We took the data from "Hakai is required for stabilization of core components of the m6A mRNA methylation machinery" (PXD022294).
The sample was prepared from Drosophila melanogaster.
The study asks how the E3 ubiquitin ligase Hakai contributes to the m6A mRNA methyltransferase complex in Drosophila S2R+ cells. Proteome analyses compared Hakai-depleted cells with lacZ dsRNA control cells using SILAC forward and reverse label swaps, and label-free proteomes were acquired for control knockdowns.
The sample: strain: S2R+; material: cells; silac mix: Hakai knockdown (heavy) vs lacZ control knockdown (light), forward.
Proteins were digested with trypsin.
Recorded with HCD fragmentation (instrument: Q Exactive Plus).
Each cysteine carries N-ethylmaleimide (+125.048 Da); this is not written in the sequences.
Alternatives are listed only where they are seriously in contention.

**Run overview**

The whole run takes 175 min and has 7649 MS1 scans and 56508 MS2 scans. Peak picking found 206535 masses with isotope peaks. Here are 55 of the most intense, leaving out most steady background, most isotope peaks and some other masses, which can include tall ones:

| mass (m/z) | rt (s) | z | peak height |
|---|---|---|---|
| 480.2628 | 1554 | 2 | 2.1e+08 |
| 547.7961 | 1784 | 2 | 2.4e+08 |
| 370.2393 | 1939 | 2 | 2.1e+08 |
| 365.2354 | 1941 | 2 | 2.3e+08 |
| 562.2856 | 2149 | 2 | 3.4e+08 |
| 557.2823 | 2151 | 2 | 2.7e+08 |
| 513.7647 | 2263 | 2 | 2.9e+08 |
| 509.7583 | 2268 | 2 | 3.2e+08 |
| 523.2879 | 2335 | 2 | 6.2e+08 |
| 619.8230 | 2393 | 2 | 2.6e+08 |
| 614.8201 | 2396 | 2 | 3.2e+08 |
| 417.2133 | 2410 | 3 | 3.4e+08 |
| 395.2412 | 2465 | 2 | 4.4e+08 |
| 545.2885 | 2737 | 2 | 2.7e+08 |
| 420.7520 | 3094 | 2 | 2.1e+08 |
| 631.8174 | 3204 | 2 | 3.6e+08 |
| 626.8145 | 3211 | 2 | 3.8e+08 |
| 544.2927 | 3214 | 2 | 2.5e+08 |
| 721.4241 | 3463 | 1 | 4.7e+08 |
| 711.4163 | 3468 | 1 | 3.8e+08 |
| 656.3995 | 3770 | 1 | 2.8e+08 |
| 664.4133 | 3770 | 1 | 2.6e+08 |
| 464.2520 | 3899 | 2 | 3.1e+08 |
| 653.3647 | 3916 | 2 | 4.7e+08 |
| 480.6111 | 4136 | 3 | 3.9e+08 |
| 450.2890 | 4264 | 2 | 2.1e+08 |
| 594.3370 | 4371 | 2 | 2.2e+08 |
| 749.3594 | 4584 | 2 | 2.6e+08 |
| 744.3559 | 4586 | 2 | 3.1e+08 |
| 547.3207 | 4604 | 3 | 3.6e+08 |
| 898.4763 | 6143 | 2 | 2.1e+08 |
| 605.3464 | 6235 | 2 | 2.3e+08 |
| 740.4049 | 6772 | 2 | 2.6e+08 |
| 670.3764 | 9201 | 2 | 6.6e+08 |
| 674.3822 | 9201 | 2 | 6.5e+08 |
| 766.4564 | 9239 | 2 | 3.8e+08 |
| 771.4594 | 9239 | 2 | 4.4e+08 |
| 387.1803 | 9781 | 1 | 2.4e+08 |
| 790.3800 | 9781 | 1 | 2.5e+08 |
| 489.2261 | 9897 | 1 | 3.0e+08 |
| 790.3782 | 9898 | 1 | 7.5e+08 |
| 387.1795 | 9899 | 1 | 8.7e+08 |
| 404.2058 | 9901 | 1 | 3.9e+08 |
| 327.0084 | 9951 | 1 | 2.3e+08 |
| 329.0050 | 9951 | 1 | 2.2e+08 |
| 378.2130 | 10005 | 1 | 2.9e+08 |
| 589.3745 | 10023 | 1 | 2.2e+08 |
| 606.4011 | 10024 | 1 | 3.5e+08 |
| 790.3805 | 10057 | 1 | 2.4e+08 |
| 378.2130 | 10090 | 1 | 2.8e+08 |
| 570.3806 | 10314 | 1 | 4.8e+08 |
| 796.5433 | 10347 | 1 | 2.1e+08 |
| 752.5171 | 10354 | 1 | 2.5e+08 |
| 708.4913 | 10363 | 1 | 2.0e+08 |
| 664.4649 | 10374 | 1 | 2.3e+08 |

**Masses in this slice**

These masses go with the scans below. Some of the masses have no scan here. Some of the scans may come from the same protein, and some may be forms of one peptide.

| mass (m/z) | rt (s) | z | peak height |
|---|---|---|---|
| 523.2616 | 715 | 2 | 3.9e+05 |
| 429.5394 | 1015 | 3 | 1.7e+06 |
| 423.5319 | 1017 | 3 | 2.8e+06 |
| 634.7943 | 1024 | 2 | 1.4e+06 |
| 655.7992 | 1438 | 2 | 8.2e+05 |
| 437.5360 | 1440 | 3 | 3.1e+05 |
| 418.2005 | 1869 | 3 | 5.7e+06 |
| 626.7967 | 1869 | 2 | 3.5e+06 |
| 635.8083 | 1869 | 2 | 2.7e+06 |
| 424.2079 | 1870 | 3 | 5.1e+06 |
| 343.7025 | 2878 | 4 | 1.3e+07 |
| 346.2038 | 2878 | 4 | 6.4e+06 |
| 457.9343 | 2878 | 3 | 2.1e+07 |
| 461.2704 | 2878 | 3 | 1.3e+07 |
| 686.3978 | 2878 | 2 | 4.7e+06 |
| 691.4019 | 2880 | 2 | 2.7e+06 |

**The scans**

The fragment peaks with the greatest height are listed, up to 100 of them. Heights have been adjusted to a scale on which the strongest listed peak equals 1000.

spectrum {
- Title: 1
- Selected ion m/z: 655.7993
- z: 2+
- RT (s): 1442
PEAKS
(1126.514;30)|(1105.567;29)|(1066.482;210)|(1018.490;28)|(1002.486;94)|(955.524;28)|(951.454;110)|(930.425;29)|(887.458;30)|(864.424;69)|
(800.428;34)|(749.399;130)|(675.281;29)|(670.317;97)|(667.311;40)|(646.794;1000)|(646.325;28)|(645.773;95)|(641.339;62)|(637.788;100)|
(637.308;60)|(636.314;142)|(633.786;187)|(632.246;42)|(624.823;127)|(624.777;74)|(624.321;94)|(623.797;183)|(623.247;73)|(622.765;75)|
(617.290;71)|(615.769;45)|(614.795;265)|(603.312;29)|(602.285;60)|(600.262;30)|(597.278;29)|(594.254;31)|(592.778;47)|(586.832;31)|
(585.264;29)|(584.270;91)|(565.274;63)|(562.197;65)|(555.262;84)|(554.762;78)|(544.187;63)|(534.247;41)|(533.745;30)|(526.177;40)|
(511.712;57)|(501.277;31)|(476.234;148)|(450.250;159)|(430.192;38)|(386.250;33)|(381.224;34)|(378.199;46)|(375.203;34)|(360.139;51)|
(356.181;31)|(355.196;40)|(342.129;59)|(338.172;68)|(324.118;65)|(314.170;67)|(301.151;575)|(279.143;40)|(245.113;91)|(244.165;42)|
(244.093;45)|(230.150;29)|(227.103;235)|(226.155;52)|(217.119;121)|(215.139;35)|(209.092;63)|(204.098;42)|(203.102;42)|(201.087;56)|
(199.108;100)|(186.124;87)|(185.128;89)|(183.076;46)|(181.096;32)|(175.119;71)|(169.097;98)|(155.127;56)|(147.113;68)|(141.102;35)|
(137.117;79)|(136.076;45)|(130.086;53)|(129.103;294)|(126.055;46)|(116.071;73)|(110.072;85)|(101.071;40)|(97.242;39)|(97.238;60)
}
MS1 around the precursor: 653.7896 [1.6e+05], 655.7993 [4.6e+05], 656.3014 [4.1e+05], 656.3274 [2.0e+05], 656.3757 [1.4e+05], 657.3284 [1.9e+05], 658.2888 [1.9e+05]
Call: (+42.01)-TTDSDLADM(+15.99)RK (confidence 0.90)
Interpreted peaks: 147.113: y1, 450.250: y3, 565.274: y4, 636.314: y5, 749.399: y6, 375.203: y6++, 864.424: y7, 951.454: y8, 476.234: y8++, 1066.482: y9, 533.745: y9++, 584.270: y10++, 245.113: b2, 360.139: b3, 562.197: b5, 675.281: b6, 129.103: y1-H2O, 130.086: y1-NH3, 386.250: y3-CH4SO, 501.277: y4-CH4SO, 800.428: y7-CH4SO, 887.458: y8-CH4SO, 1002.486: y9-CH4SO, 227.103: b2-H2O, 342.129: b3-H2O, 544.187: b5-H2O, 116.071: a1, 217.119: a2, 623.797: precursor-CH4SO++, 646.794: precursor-H2O++

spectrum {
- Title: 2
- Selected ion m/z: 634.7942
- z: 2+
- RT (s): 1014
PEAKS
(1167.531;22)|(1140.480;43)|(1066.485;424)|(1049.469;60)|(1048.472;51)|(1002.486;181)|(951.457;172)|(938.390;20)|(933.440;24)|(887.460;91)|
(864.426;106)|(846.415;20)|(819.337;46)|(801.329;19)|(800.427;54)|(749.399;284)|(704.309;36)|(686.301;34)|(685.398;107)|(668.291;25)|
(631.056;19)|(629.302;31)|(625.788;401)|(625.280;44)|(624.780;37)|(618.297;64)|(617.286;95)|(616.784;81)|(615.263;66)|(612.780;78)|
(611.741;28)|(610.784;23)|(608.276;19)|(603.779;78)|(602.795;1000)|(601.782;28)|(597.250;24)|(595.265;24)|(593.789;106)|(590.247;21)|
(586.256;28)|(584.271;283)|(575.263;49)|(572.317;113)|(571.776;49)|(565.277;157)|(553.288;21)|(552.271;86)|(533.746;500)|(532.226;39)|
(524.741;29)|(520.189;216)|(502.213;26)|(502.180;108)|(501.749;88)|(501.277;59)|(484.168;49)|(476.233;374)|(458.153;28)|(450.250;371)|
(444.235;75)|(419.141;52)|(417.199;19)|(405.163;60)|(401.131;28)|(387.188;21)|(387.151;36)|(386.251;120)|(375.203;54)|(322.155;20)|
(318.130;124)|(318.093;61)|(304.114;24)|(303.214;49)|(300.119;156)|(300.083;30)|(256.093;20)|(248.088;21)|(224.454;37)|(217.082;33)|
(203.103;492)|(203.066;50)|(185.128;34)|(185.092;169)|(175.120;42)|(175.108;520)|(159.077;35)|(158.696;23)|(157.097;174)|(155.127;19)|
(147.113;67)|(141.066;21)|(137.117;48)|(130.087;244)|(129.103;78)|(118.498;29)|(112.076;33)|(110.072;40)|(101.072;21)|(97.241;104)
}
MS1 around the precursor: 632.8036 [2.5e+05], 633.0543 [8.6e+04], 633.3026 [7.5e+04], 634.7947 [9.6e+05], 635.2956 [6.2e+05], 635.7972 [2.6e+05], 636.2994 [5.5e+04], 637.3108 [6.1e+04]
Relative to scan 1, the neutral mass is about 42.01 Da lighter. The peaks in common include scan 1's y6, y6++, y7, y8, y8++, y9, y9++ and y10++. Shifted by that mass: scan 1's b2 to 203.103, b3 to 318.130, b5 to 520.189.
Call: TTDSDLADM(+15.99)RK (confidence 0.99)
Interpreted peaks: 147.113: y1, 303.214: y2, 450.250: y3, 565.277: y4, 749.399: y6, 375.203: y6++, 864.426: y7, 951.457: y8, 476.233: y8++, 1066.485: y9, 533.746: y9++, 1167.531: y10, 584.271: y10++, 203.103: b2, 318.130: b3, 405.163: b4, 520.189: b5, 704.309: b7, 819.337: b8, 129.103: y1-H2O, 130.087: y1-NH3, 386.251: y3-CH4SO, 501.277: y4-CH4SO, 572.317: y5-CH4SO, 685.398: y6-CH4SO, 800.427: y7-CH4SO, 846.415: y7-H2O, 887.460: y8-CH4SO, 933.440: y8-H2O, 444.235: y8-CH4SO++, 1002.486: y9-CH4SO, 1048.472: y9-H2O, 501.749: y9-CH4SO++, 524.741: y9-H2O++, 552.271: y10-CH4SO++, 575.263: y10-H2O++, 185.092: b2-H2O, 300.119: b3-H2O, 387.151: b4-H2O, 502.180: b5-H2O, 615.263: b6-H2O, 686.301: b7-H2O, 801.329: b8-H2O, 175.108: a2, 602.795: precursor-CH4SO++, 625.788: precursor-H2O++, 185.128: int. LA, 203.066: int. DS, 217.082: int. TD, 300.083: int. DSD-H2O, 304.114: int. TDS, 318.093: int. DSD, 387.188: int. SDLA, 419.141: int. TDSD, 1049.469: y9-H2O M+1

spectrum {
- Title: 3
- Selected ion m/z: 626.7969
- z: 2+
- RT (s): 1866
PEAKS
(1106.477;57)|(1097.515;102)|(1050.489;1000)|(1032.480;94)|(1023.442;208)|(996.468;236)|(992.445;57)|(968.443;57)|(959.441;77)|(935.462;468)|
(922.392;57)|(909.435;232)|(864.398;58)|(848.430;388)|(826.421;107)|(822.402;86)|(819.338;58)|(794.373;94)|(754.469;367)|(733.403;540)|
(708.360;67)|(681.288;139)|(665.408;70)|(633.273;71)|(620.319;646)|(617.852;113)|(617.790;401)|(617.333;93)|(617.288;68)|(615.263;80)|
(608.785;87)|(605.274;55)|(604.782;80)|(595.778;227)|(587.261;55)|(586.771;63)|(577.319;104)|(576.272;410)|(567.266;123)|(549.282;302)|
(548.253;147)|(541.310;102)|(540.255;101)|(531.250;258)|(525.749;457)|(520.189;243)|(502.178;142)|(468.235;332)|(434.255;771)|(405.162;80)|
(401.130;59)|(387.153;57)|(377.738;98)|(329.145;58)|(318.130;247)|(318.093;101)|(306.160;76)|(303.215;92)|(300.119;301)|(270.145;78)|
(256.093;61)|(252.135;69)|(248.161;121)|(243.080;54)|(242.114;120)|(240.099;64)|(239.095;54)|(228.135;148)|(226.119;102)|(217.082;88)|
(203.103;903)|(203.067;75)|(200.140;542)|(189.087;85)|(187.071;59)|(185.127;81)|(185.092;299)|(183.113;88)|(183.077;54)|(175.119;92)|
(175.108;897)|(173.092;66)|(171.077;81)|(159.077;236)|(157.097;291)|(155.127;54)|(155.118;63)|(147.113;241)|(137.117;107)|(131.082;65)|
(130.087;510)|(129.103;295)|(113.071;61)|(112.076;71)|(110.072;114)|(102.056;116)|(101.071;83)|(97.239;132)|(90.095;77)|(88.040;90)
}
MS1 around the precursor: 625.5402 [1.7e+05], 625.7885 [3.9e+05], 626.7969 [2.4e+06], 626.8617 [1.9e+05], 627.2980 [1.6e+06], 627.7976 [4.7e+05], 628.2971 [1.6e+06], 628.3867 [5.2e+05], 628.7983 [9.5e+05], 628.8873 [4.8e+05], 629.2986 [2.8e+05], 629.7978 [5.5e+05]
Relative to scan 2, the neutral mass is about 15.99 Da lighter. The peaks in common include that scan's b2, b3, b4, b5, b8, y1 and y2. Moved by the same mass: scan 2's y3 to 434.255, y4 to 549.282, y6 to 733.403, y7 to 848.430, y8 to 935.462.
Call: TTDSDLADMRK (confidence 0.99)
Interpreted peaks: 147.113: y1, 303.215: y2, 434.255: y3, 549.282: y4, 620.319: y5, 733.403: y6, 848.430: y7, 935.462: y8, 468.235: y8++, 1050.489: y9, 525.749: y9++, 576.272: y10++, 203.103: b2, 318.130: b3, 405.162: b4, 520.189: b5, 633.273: b6, 819.338: b8, 1106.477: b10, 129.103: y1-H2O, 130.087: y1-NH3, 1032.480: y9-H2O, 567.266: y10-H2O++, 185.092: b2-H2O, 300.119: b3-H2O, 387.153: b4-H2O, 502.178: b5-H2O, 615.263: b6-H2O, 175.108: a2, 605.274: a6, 617.790: precursor-H2O++, 159.077: int. AD-CO, 185.127: int. LA, 187.071: int. AD, 189.087: int. TD-CO, 203.067: int. DS, 217.082: int. TD, 318.093: int. DSD, 88.040: immonium D

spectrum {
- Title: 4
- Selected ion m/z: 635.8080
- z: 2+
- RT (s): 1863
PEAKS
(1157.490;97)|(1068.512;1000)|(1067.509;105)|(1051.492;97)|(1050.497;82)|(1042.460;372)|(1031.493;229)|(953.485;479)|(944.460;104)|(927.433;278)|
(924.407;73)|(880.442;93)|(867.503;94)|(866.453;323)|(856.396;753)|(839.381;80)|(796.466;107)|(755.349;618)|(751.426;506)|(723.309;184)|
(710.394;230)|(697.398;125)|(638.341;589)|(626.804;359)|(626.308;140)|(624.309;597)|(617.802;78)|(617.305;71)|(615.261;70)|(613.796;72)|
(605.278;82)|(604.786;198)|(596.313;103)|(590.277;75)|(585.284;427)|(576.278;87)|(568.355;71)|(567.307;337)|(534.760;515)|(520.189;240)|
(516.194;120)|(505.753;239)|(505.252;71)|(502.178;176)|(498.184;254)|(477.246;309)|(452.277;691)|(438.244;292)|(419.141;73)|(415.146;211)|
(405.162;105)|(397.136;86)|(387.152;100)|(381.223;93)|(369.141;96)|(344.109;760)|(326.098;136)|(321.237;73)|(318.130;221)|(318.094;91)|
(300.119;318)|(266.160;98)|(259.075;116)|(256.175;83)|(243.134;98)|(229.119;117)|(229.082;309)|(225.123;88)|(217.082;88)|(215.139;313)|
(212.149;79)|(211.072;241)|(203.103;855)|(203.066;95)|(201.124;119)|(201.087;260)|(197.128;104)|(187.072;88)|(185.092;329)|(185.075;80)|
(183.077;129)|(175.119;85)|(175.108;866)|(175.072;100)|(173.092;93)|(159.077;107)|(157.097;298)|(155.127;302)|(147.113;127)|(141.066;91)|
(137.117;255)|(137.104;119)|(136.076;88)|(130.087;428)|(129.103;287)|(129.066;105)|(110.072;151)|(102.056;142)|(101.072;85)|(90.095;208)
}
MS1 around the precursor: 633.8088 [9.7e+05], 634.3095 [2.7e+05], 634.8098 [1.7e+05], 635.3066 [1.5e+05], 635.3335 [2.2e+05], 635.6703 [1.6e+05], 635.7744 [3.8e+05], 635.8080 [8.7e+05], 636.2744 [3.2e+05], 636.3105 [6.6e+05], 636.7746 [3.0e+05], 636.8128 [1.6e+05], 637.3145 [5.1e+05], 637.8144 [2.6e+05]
Against scan 3, the neutral mass is about 18.02 Da heavier. The peaks in common include scan 3's b2, b3, b4 and b5. Shifted by that mass: scan 3's y2 to 321.237, y3 to 452.277, y4 to 567.307, y5 to 638.341, y6 to 751.426.
Call: TTDSDLADMR(+10.01)K(+8.01) (confidence 0.99)
Interpreted peaks: 155.127: y1, 321.237: y2, 452.277: y3, 567.307: y4, 638.341: y5, 751.426: y6, 866.453: y7, 953.485: y8, 477.246: y8++, 1068.512: y9, 534.760: y9++, 585.284: y10++, 203.103: b2, 318.130: b3, 405.162: b4, 520.189: b5, 137.117: y1-H2O, 1050.497: y9-H2O, 1051.492: y9-NH3, 576.278: y10-H2O++, 185.092: b2-H2O, 300.119: b3-H2O, 387.152: b4-H2O, 502.178: b5-H2O, 615.261: b6-H2O, 175.108: a2, 626.804: precursor-H2O++, 159.077: int. AD-CO, 175.072: int. DS-CO, 187.072: int. AD, 201.124: int. DL-CO, 203.066: int. DS, 217.082: int. TD, 229.119: int. DL, 318.094: int. DSD, 419.141: int. TDSD

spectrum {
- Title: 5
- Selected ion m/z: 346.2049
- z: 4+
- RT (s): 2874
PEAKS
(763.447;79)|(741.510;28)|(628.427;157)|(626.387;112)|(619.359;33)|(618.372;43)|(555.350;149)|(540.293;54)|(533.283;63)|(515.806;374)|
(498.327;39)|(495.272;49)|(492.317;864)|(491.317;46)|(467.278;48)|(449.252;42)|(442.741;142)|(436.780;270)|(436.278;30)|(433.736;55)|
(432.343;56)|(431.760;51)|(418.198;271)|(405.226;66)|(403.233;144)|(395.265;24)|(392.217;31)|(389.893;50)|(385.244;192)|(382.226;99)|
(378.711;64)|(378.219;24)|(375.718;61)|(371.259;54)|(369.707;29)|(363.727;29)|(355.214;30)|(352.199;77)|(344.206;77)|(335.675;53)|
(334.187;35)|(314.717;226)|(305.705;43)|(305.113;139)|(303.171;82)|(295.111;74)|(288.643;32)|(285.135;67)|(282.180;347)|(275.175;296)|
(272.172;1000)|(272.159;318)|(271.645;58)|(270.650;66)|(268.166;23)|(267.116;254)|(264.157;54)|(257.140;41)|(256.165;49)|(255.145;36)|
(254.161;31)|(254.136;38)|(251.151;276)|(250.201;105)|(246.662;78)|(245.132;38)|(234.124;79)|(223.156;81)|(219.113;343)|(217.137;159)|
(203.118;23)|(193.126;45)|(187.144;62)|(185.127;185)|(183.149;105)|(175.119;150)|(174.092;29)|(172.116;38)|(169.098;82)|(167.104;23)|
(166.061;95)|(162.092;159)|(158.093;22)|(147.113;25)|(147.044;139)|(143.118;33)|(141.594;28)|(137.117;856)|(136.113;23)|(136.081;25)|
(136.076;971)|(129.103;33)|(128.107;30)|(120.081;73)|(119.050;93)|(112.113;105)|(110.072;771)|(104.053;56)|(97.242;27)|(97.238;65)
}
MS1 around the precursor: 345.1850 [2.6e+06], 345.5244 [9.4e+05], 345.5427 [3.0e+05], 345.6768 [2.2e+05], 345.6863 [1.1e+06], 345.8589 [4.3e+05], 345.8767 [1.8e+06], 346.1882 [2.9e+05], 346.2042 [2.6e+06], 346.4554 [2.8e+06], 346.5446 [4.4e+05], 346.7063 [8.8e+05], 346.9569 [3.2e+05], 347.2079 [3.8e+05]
Call: TLHPAVHAGILSR(+10.01) (confidence 0.99)
Interpreted peaks: 185.127: y1, 272.159: y2, 385.244: y3, 193.126: y3++, 498.327: y4, 555.350: y5, 626.387: y6, 763.447: y7, 382.226: y7++, 431.760: y8++, 467.278: y9++, 515.806: y10++, 344.206: y10+++, 389.893: y11+++, 352.199: b3, 449.252: b4, 619.359: b6, 378.711: b7++, 442.741: b9++, 334.187: b3-H2O, 369.707: b7-H2O++, 405.226: b8-H2O++, 433.736: b9-H2O++, 187.144: a2, 268.166: int. PAV, 533.283: int. PAVHAG, 110.072: immonium H

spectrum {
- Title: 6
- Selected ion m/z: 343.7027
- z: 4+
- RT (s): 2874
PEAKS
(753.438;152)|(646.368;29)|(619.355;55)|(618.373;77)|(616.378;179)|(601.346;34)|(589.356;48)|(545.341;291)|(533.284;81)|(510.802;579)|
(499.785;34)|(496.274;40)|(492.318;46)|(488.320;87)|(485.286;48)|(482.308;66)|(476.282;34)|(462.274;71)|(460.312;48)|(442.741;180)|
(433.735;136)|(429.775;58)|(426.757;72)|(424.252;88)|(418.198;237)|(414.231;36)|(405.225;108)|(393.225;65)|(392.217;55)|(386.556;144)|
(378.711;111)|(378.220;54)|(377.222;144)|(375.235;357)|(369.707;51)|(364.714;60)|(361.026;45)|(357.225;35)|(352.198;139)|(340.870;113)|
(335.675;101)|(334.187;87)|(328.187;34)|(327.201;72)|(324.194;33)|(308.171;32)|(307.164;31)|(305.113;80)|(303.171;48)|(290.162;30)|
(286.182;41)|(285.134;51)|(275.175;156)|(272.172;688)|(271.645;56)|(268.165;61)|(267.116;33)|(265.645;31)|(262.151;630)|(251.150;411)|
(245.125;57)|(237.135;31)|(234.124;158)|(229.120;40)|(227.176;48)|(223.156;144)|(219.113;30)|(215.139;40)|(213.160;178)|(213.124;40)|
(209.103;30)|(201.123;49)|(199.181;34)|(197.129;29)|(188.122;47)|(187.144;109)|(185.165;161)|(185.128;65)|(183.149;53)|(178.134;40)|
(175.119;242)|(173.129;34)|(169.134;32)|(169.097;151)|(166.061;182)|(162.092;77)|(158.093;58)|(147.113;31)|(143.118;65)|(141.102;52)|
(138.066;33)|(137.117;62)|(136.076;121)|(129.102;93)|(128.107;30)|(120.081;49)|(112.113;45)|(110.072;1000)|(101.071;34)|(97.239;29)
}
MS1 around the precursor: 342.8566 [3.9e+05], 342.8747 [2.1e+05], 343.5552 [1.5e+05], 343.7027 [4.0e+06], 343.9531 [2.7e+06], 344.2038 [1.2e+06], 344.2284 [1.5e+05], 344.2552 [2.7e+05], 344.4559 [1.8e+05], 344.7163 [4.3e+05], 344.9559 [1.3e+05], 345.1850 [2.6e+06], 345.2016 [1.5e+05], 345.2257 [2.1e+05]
Relative to scan 5, the neutral mass is about 10.01 Da lighter. The peaks in common include scan 5's b3, b6, b7++ and b9++. Moved by the same mass, divided by the ion's charge: scan 5's y1 to 175.119, y2 to 262.151, y3 to 375.235, y3++ to 188.122, y4 to 488.320.
Call: TLHPAVHAGILSR (confidence 0.99)
Interpreted peaks: 175.119: y1, 262.151: y2, 375.235: y3, 188.122: y3++, 488.320: y4, 545.341: y5, 616.378: y6, 753.438: y7, 377.222: y7++, 426.757: y8++, 462.274: y9++, 510.802: y10++, 340.870: y10+++, 386.556: y11+++, 424.252: y12+++, 215.139: b2, 352.198: b3, 619.355: b6, 378.711: b7++, 414.231: b8++, 442.741: b9++, 158.093: y1-NH3, 245.125: y2-NH3, 357.225: y3-H2O, 197.129: b2-H2O, 334.187: b3-H2O, 601.346: b6-H2O, 369.707: b7-H2O++, 405.225: b8-H2O++, 433.735: b9-H2O++, 187.144: a2, 141.102: int. PA-CO, 169.097: int. PA, 173.129: int. LS-CO, 199.181: int. IL-CO, 201.123: int. LS, 209.103: int. HA, 223.156: int. LH-CO, 227.176: int. IL, 237.135: int. VH, 251.150: int. LH, 268.165: int. PAV, 308.171: int. AVH, 533.284: int. PAVHAG, 110.072: immonium H

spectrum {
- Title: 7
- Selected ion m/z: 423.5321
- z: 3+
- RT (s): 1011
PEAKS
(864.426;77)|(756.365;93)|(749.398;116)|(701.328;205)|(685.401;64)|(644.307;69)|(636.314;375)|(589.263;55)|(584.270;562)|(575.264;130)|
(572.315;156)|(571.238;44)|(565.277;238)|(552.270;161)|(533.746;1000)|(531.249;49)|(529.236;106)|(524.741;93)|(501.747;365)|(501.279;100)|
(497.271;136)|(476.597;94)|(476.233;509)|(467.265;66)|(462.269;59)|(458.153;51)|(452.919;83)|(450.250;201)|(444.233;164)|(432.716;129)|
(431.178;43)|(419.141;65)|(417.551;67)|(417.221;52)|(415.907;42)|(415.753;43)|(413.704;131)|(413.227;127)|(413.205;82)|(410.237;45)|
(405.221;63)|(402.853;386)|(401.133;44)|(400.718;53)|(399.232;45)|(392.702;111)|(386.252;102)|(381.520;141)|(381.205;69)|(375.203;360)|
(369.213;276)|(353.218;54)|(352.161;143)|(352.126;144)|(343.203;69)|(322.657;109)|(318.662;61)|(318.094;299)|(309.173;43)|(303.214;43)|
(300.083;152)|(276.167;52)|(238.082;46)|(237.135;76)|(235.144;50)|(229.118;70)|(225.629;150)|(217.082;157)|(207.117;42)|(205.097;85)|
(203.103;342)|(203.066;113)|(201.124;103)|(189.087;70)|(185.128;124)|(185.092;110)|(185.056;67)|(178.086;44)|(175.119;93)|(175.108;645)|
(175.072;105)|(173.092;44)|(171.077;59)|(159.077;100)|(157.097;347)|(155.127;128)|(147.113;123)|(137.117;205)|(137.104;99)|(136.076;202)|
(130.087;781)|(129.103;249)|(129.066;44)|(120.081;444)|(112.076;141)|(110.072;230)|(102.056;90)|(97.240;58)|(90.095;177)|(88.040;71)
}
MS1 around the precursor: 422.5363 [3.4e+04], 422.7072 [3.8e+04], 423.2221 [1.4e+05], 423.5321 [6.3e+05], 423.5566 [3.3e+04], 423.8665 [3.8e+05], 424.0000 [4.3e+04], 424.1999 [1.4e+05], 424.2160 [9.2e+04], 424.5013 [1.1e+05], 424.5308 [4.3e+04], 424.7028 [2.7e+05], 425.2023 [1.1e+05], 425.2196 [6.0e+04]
The same neutral mass as scan 2, at another charge and at about the same time. Shared peaks include scan 2's y3, y4, y6, y6++, y7, y8++, y9++ and y10++.
Call: TTDSDLADM(+15.99)RK (confidence 0.99)
Interpreted peaks: 147.113: y1, 303.214: y2, 450.250: y3, 225.629: y3++, 565.277: y4, 636.314: y5, 318.662: y5++, 749.398: y6, 375.203: y6++, 864.426: y7, 432.716: y7++, 476.233: y8++, 533.746: y9++, 584.270: y10++, 203.103: b2, 129.103: y1-H2O, 130.087: y1-NH3, 386.252: y3-CH4SO, 501.279: y4-CH4SO, 572.315: y5-CH4SO, 685.401: y6-CH4SO, 343.203: y6-CH4SO++, 400.718: y7-CH4SO++, 444.233: y8-CH4SO++, 501.747: y9-CH4SO++, 524.741: y9-H2O++, 552.270: y10-CH4SO++, 575.264: y10-H2O++, 185.092: b2-H2O, 175.108: a2, 300.083: int. DSD-H2O, 318.094: int. DSD, 419.141: int. TDSD, 431.178: int. DSDL, 88.040: immonium D

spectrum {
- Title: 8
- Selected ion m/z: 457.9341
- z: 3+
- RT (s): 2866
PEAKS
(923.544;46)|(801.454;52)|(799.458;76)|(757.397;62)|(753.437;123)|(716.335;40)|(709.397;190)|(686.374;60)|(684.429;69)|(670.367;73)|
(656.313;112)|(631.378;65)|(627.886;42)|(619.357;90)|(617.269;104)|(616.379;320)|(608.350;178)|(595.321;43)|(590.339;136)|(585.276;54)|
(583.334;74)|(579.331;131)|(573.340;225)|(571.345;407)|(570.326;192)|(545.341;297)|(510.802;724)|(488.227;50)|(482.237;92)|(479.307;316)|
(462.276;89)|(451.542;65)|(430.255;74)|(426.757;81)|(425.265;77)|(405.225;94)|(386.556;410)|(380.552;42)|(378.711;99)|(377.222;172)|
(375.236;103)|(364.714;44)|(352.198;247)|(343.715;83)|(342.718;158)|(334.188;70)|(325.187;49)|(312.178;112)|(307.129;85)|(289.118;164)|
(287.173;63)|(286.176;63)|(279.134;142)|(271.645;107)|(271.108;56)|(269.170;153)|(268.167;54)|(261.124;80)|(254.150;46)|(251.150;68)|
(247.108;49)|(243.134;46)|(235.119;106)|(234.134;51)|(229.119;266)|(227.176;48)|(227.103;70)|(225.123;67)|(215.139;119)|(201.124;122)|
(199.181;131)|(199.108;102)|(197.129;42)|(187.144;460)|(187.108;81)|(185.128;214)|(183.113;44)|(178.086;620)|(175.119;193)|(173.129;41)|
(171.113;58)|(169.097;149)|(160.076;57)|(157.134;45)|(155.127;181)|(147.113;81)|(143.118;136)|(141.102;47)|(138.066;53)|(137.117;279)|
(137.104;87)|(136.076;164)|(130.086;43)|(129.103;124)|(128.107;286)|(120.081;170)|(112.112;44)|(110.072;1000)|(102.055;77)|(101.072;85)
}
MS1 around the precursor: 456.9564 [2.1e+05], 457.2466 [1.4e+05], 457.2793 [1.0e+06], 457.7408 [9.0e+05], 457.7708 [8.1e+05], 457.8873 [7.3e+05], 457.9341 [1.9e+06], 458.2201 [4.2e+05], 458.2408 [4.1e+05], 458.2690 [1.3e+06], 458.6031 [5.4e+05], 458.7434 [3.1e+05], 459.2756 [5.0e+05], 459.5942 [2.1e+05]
The same neutral mass as scan 6, in a different charge state and at about the same time. Shared peaks include that scan's y5, y6, y7, y7++, y8++, y9++, y10++ and y11+++.
Call: TLHPAVHAGILSR (confidence 0.99)
Interpreted peaks: 175.119: y1, 375.236: y3, 545.341: y5, 616.379: y6, 753.437: y7, 377.222: y7++, 426.757: y8++, 923.544: y9, 462.276: y9++, 510.802: y10++, 579.331: y11++, 386.556: y11+++, 215.139: b2, 352.198: b3, 619.357: b6, 378.711: b7++, 570.326: y11-H2O++, 197.129: b2-H2O, 334.188: b3-H2O, 405.225: b8-H2O++, 590.339: b12-H2O++, 187.144: a2, 268.167: int. PAV, 110.072: immonium H

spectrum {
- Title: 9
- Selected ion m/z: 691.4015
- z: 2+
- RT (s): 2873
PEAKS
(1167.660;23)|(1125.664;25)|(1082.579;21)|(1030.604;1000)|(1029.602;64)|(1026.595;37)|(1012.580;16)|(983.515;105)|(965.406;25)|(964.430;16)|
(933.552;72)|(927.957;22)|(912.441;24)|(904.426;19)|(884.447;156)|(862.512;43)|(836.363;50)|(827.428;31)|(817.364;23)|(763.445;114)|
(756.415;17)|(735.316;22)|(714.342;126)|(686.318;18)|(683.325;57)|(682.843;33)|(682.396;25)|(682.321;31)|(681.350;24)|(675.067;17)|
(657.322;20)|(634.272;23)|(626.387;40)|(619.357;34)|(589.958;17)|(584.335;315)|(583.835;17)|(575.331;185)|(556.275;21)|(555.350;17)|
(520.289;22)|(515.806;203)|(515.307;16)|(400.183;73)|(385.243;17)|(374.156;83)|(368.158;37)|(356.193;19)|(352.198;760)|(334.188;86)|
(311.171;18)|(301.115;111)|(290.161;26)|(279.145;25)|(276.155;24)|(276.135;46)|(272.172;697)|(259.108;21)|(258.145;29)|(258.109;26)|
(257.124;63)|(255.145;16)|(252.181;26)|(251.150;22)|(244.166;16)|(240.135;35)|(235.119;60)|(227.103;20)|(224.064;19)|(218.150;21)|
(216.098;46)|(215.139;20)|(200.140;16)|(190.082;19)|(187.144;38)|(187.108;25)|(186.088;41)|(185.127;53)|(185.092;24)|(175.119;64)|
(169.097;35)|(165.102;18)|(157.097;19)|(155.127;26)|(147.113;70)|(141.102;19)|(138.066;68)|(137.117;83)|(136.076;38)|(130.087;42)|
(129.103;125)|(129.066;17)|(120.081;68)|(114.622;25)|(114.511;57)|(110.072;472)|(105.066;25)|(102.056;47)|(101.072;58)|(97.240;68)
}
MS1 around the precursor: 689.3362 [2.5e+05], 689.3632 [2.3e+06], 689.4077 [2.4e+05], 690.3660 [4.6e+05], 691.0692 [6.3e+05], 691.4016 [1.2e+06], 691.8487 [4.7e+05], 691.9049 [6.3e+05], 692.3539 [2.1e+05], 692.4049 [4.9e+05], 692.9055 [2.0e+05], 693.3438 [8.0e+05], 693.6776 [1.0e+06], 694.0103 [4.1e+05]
The same neutral mass as scan 5, at another charge and at about the same time. The peaks in common include that scan's b3, b6, y1, y3, y5, y6, y7 and y10++.
Call: TLHPAVHAGILSR(+10.01) (confidence 0.99)
Interpreted peaks: 185.127: y1, 385.243: y3, 555.350: y5, 626.387: y6, 763.445: y7, 862.512: y8, 933.552: y9, 1030.604: y10, 515.806: y10++, 1167.660: y11, 584.335: y11++, 215.139: b2, 352.198: b3, 520.289: b5, 619.357: b6, 756.415: b7, 575.331: y11-H2O++, 334.188: b3-H2O, 187.144: a2, 682.396: precursor-H2O++, 101.072: int. AG-CO, 129.066: int. AG, 141.102: int. PA-CO, 169.097: int. PA, 235.119: int. HP, 251.150: int. LH, 110.072: immonium H

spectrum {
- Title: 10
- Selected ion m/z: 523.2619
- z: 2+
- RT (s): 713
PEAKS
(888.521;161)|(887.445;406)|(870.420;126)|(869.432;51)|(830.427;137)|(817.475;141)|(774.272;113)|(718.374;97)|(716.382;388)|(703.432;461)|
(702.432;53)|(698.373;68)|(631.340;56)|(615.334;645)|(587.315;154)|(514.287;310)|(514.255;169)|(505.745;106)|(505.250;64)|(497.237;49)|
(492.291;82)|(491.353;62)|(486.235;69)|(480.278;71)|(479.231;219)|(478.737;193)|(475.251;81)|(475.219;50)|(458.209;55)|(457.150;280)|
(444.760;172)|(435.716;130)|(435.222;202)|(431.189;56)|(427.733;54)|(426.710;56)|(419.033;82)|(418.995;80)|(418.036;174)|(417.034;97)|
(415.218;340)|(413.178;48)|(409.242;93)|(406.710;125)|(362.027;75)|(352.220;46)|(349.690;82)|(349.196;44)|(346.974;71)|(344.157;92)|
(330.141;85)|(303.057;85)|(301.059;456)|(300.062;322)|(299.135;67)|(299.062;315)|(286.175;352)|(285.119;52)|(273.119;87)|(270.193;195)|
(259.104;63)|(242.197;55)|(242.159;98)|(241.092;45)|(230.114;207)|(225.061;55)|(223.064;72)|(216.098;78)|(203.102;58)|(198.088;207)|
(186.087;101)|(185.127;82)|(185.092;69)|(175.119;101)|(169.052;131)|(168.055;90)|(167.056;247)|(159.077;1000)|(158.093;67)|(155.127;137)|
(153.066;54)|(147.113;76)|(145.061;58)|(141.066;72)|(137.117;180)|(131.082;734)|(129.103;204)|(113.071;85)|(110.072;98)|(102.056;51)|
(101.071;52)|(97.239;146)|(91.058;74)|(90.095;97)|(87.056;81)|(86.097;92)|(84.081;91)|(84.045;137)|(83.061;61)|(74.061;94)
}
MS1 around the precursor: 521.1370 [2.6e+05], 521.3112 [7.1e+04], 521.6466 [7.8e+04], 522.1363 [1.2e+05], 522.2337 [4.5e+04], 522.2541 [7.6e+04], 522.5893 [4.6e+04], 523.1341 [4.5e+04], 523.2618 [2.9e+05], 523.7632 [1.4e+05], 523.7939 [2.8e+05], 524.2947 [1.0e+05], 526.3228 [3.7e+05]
Call: ASGNTTVETR(+10.01) (confidence 0.99)
Interpreted peaks: 185.127: y1, 286.175: y2, 415.218: y3, 514.287: y4, 615.334: y5, 716.382: y6, 830.427: y7, 887.445: y8, 159.077: b2, 216.098: b3, 330.141: b4, 431.189: b5, 698.373: y6-H2O, 349.690: y6-H2O++, 406.710: y7-H2O++, 869.432: y8-H2O, 870.420: y8-NH3, 435.222: y8-H2O++, 435.716: y8-NH3++, 478.737: y9-H2O++, 479.231: y9-NH3++, 141.066: b2-H2O, 198.088: b3-H2O, 413.178: b5-H2O, 131.082: a2, 514.255: precursor-H2O++, 145.061: int. SG, 185.092: int. TT-H2O, 203.102: int. TT, 241.092: int. SGN-H2O, 259.104: int. SGN, 273.119: int. GNT, 74.061: immonium T, 84.045: immonium E-H2O, 87.056: immonium N, 102.056: immonium E

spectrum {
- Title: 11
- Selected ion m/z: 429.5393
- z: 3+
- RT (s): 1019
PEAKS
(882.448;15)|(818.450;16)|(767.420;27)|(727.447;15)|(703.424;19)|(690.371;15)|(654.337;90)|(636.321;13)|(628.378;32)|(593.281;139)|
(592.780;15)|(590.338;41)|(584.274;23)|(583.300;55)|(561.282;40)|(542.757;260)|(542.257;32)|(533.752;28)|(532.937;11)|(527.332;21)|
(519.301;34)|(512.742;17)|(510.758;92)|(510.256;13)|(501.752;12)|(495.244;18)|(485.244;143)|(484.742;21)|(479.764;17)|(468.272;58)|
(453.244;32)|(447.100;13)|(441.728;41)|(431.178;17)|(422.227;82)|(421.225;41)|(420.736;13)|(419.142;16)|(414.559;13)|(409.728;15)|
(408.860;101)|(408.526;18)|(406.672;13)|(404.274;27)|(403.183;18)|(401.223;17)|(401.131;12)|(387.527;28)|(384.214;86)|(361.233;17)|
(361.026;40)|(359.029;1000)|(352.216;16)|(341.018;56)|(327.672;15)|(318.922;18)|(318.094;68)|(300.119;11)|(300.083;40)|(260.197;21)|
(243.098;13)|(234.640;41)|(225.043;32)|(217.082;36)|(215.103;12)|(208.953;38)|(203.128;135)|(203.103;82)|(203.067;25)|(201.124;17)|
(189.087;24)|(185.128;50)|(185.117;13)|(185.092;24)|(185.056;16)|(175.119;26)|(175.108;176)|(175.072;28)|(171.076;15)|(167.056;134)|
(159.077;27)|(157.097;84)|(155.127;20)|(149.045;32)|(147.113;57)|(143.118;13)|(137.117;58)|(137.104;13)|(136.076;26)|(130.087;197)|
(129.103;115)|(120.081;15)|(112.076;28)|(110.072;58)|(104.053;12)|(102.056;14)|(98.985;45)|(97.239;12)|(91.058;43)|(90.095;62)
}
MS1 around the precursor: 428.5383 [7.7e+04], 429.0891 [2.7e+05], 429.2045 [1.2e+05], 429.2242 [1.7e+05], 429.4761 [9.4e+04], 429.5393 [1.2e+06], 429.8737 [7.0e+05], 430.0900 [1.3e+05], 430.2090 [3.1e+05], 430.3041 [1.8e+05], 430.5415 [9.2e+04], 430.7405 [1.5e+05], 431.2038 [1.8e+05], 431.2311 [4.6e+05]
Against scan 4, this peptide measures about 15.99 Da heavier. Shared peaks include scan 4's b2 and y1. Moved by the same mass: scan 4's y3 to 468.272, y4 to 583.300, y5 to 654.337, y6 to 767.420, y7 to 882.448.
Call: TTDSDLADM(+15.99)R(+10.01)K(+8.01) (confidence 0.99)
Interpreted peaks: 155.127: y1, 468.272: y3, 234.640: y3++, 583.300: y4, 654.337: y5, 327.672: y5++, 767.420: y6, 384.214: y6++, 882.448: y7, 441.728: y7++, 485.244: y8++, 542.757: y9++, 593.281: y10++, 203.103: b2, 137.117: y1-H2O, 404.274: y3-CH4SO, 519.301: y4-CH4SO, 590.338: y5-CH4SO, 636.321: y5-H2O, 703.424: y6-CH4SO, 352.216: y6-CH4SO++, 818.450: y7-CH4SO, 409.728: y7-CH4SO++, 453.244: y8-CH4SO++, 510.758: y9-CH4SO++, 533.752: y9-H2O++, 561.282: y10-CH4SO++, 584.274: y10-H2O++, 185.092: b2-H2O, 300.119: b3-H2O, 175.108: a2, 300.083: int. DSD-H2O, 318.094: int. DSD, 419.142: int. TDSD, 431.178: int. DSDL, 104.053: immonium M

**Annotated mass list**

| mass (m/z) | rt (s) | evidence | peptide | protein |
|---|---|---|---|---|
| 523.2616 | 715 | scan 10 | ASGNTTVETR(+10.01) | Bifunctional purine biosynthesis protein ATIC (Q9VC18) |
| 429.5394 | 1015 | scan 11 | TTDSDLADM(+15.99)R(+10.01)K(+8.01) | Bifunctional purine biosynthesis protein ATIC (Q9VC18) |
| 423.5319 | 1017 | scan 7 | TTDSDLADM(+15.99)RK | Bifunctional purine biosynthesis protein ATIC (Q9VC18) |
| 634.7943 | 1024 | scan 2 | TTDSDLADM(+15.99)RK | Bifunctional purine biosynthesis protein ATIC (Q9VC18) |
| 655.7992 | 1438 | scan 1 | (+42.01)-TTDSDLADM(+15.99)RK | Bifunctional purine biosynthesis protein ATIC (Q9VC18) |
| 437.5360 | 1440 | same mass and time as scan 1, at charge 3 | (+42.01)-TTDSDLADM(+15.99)RK | Bifunctional purine biosynthesis protein ATIC (Q9VC18) |
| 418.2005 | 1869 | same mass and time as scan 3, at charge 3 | TTDSDLADMRK | Bifunctional purine biosynthesis protein ATIC (Q9VC18) |
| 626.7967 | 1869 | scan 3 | TTDSDLADMRK | Bifunctional purine biosynthesis protein ATIC (Q9VC18) |
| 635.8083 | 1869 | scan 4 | TTDSDLADMR(+10.01)K(+8.01) | Bifunctional purine biosynthesis protein ATIC (Q9VC18) |
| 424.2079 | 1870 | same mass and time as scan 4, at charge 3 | TTDSDLADMR(+10.01)K(+8.01) | Bifunctional purine biosynthesis protein ATIC (Q9VC18) |
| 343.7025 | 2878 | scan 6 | TLHPAVHAGILSR | Bifunctional purine biosynthesis protein ATIC (Q9VC18) |
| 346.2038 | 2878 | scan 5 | TLHPAVHAGILSR(+10.01) | Bifunctional purine biosynthesis protein ATIC (Q9VC18) |
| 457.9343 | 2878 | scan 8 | TLHPAVHAGILSR | Bifunctional purine biosynthesis protein ATIC (Q9VC18) |
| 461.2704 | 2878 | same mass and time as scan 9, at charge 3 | TLHPAVHAGILSR(+10.01) | Bifunctional purine biosynthesis protein ATIC (Q9VC18) |
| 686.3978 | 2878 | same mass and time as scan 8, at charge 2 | TLHPAVHAGILSR | Bifunctional purine biosynthesis protein ATIC (Q9VC18) |
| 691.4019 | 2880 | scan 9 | TLHPAVHAGILSR(+10.01) | Bifunctional purine biosynthesis protein ATIC (Q9VC18) |

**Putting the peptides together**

- Scans 1, 2, 3, 4, 5, 6, 7, 8, 9, 10 and 11: 3 peptides of Bifunctional purine biosynthesis protein ATIC (BEST:GH11240, Q9VC18). These scans cover residues 67-90 and 160-169 of its 590 residues.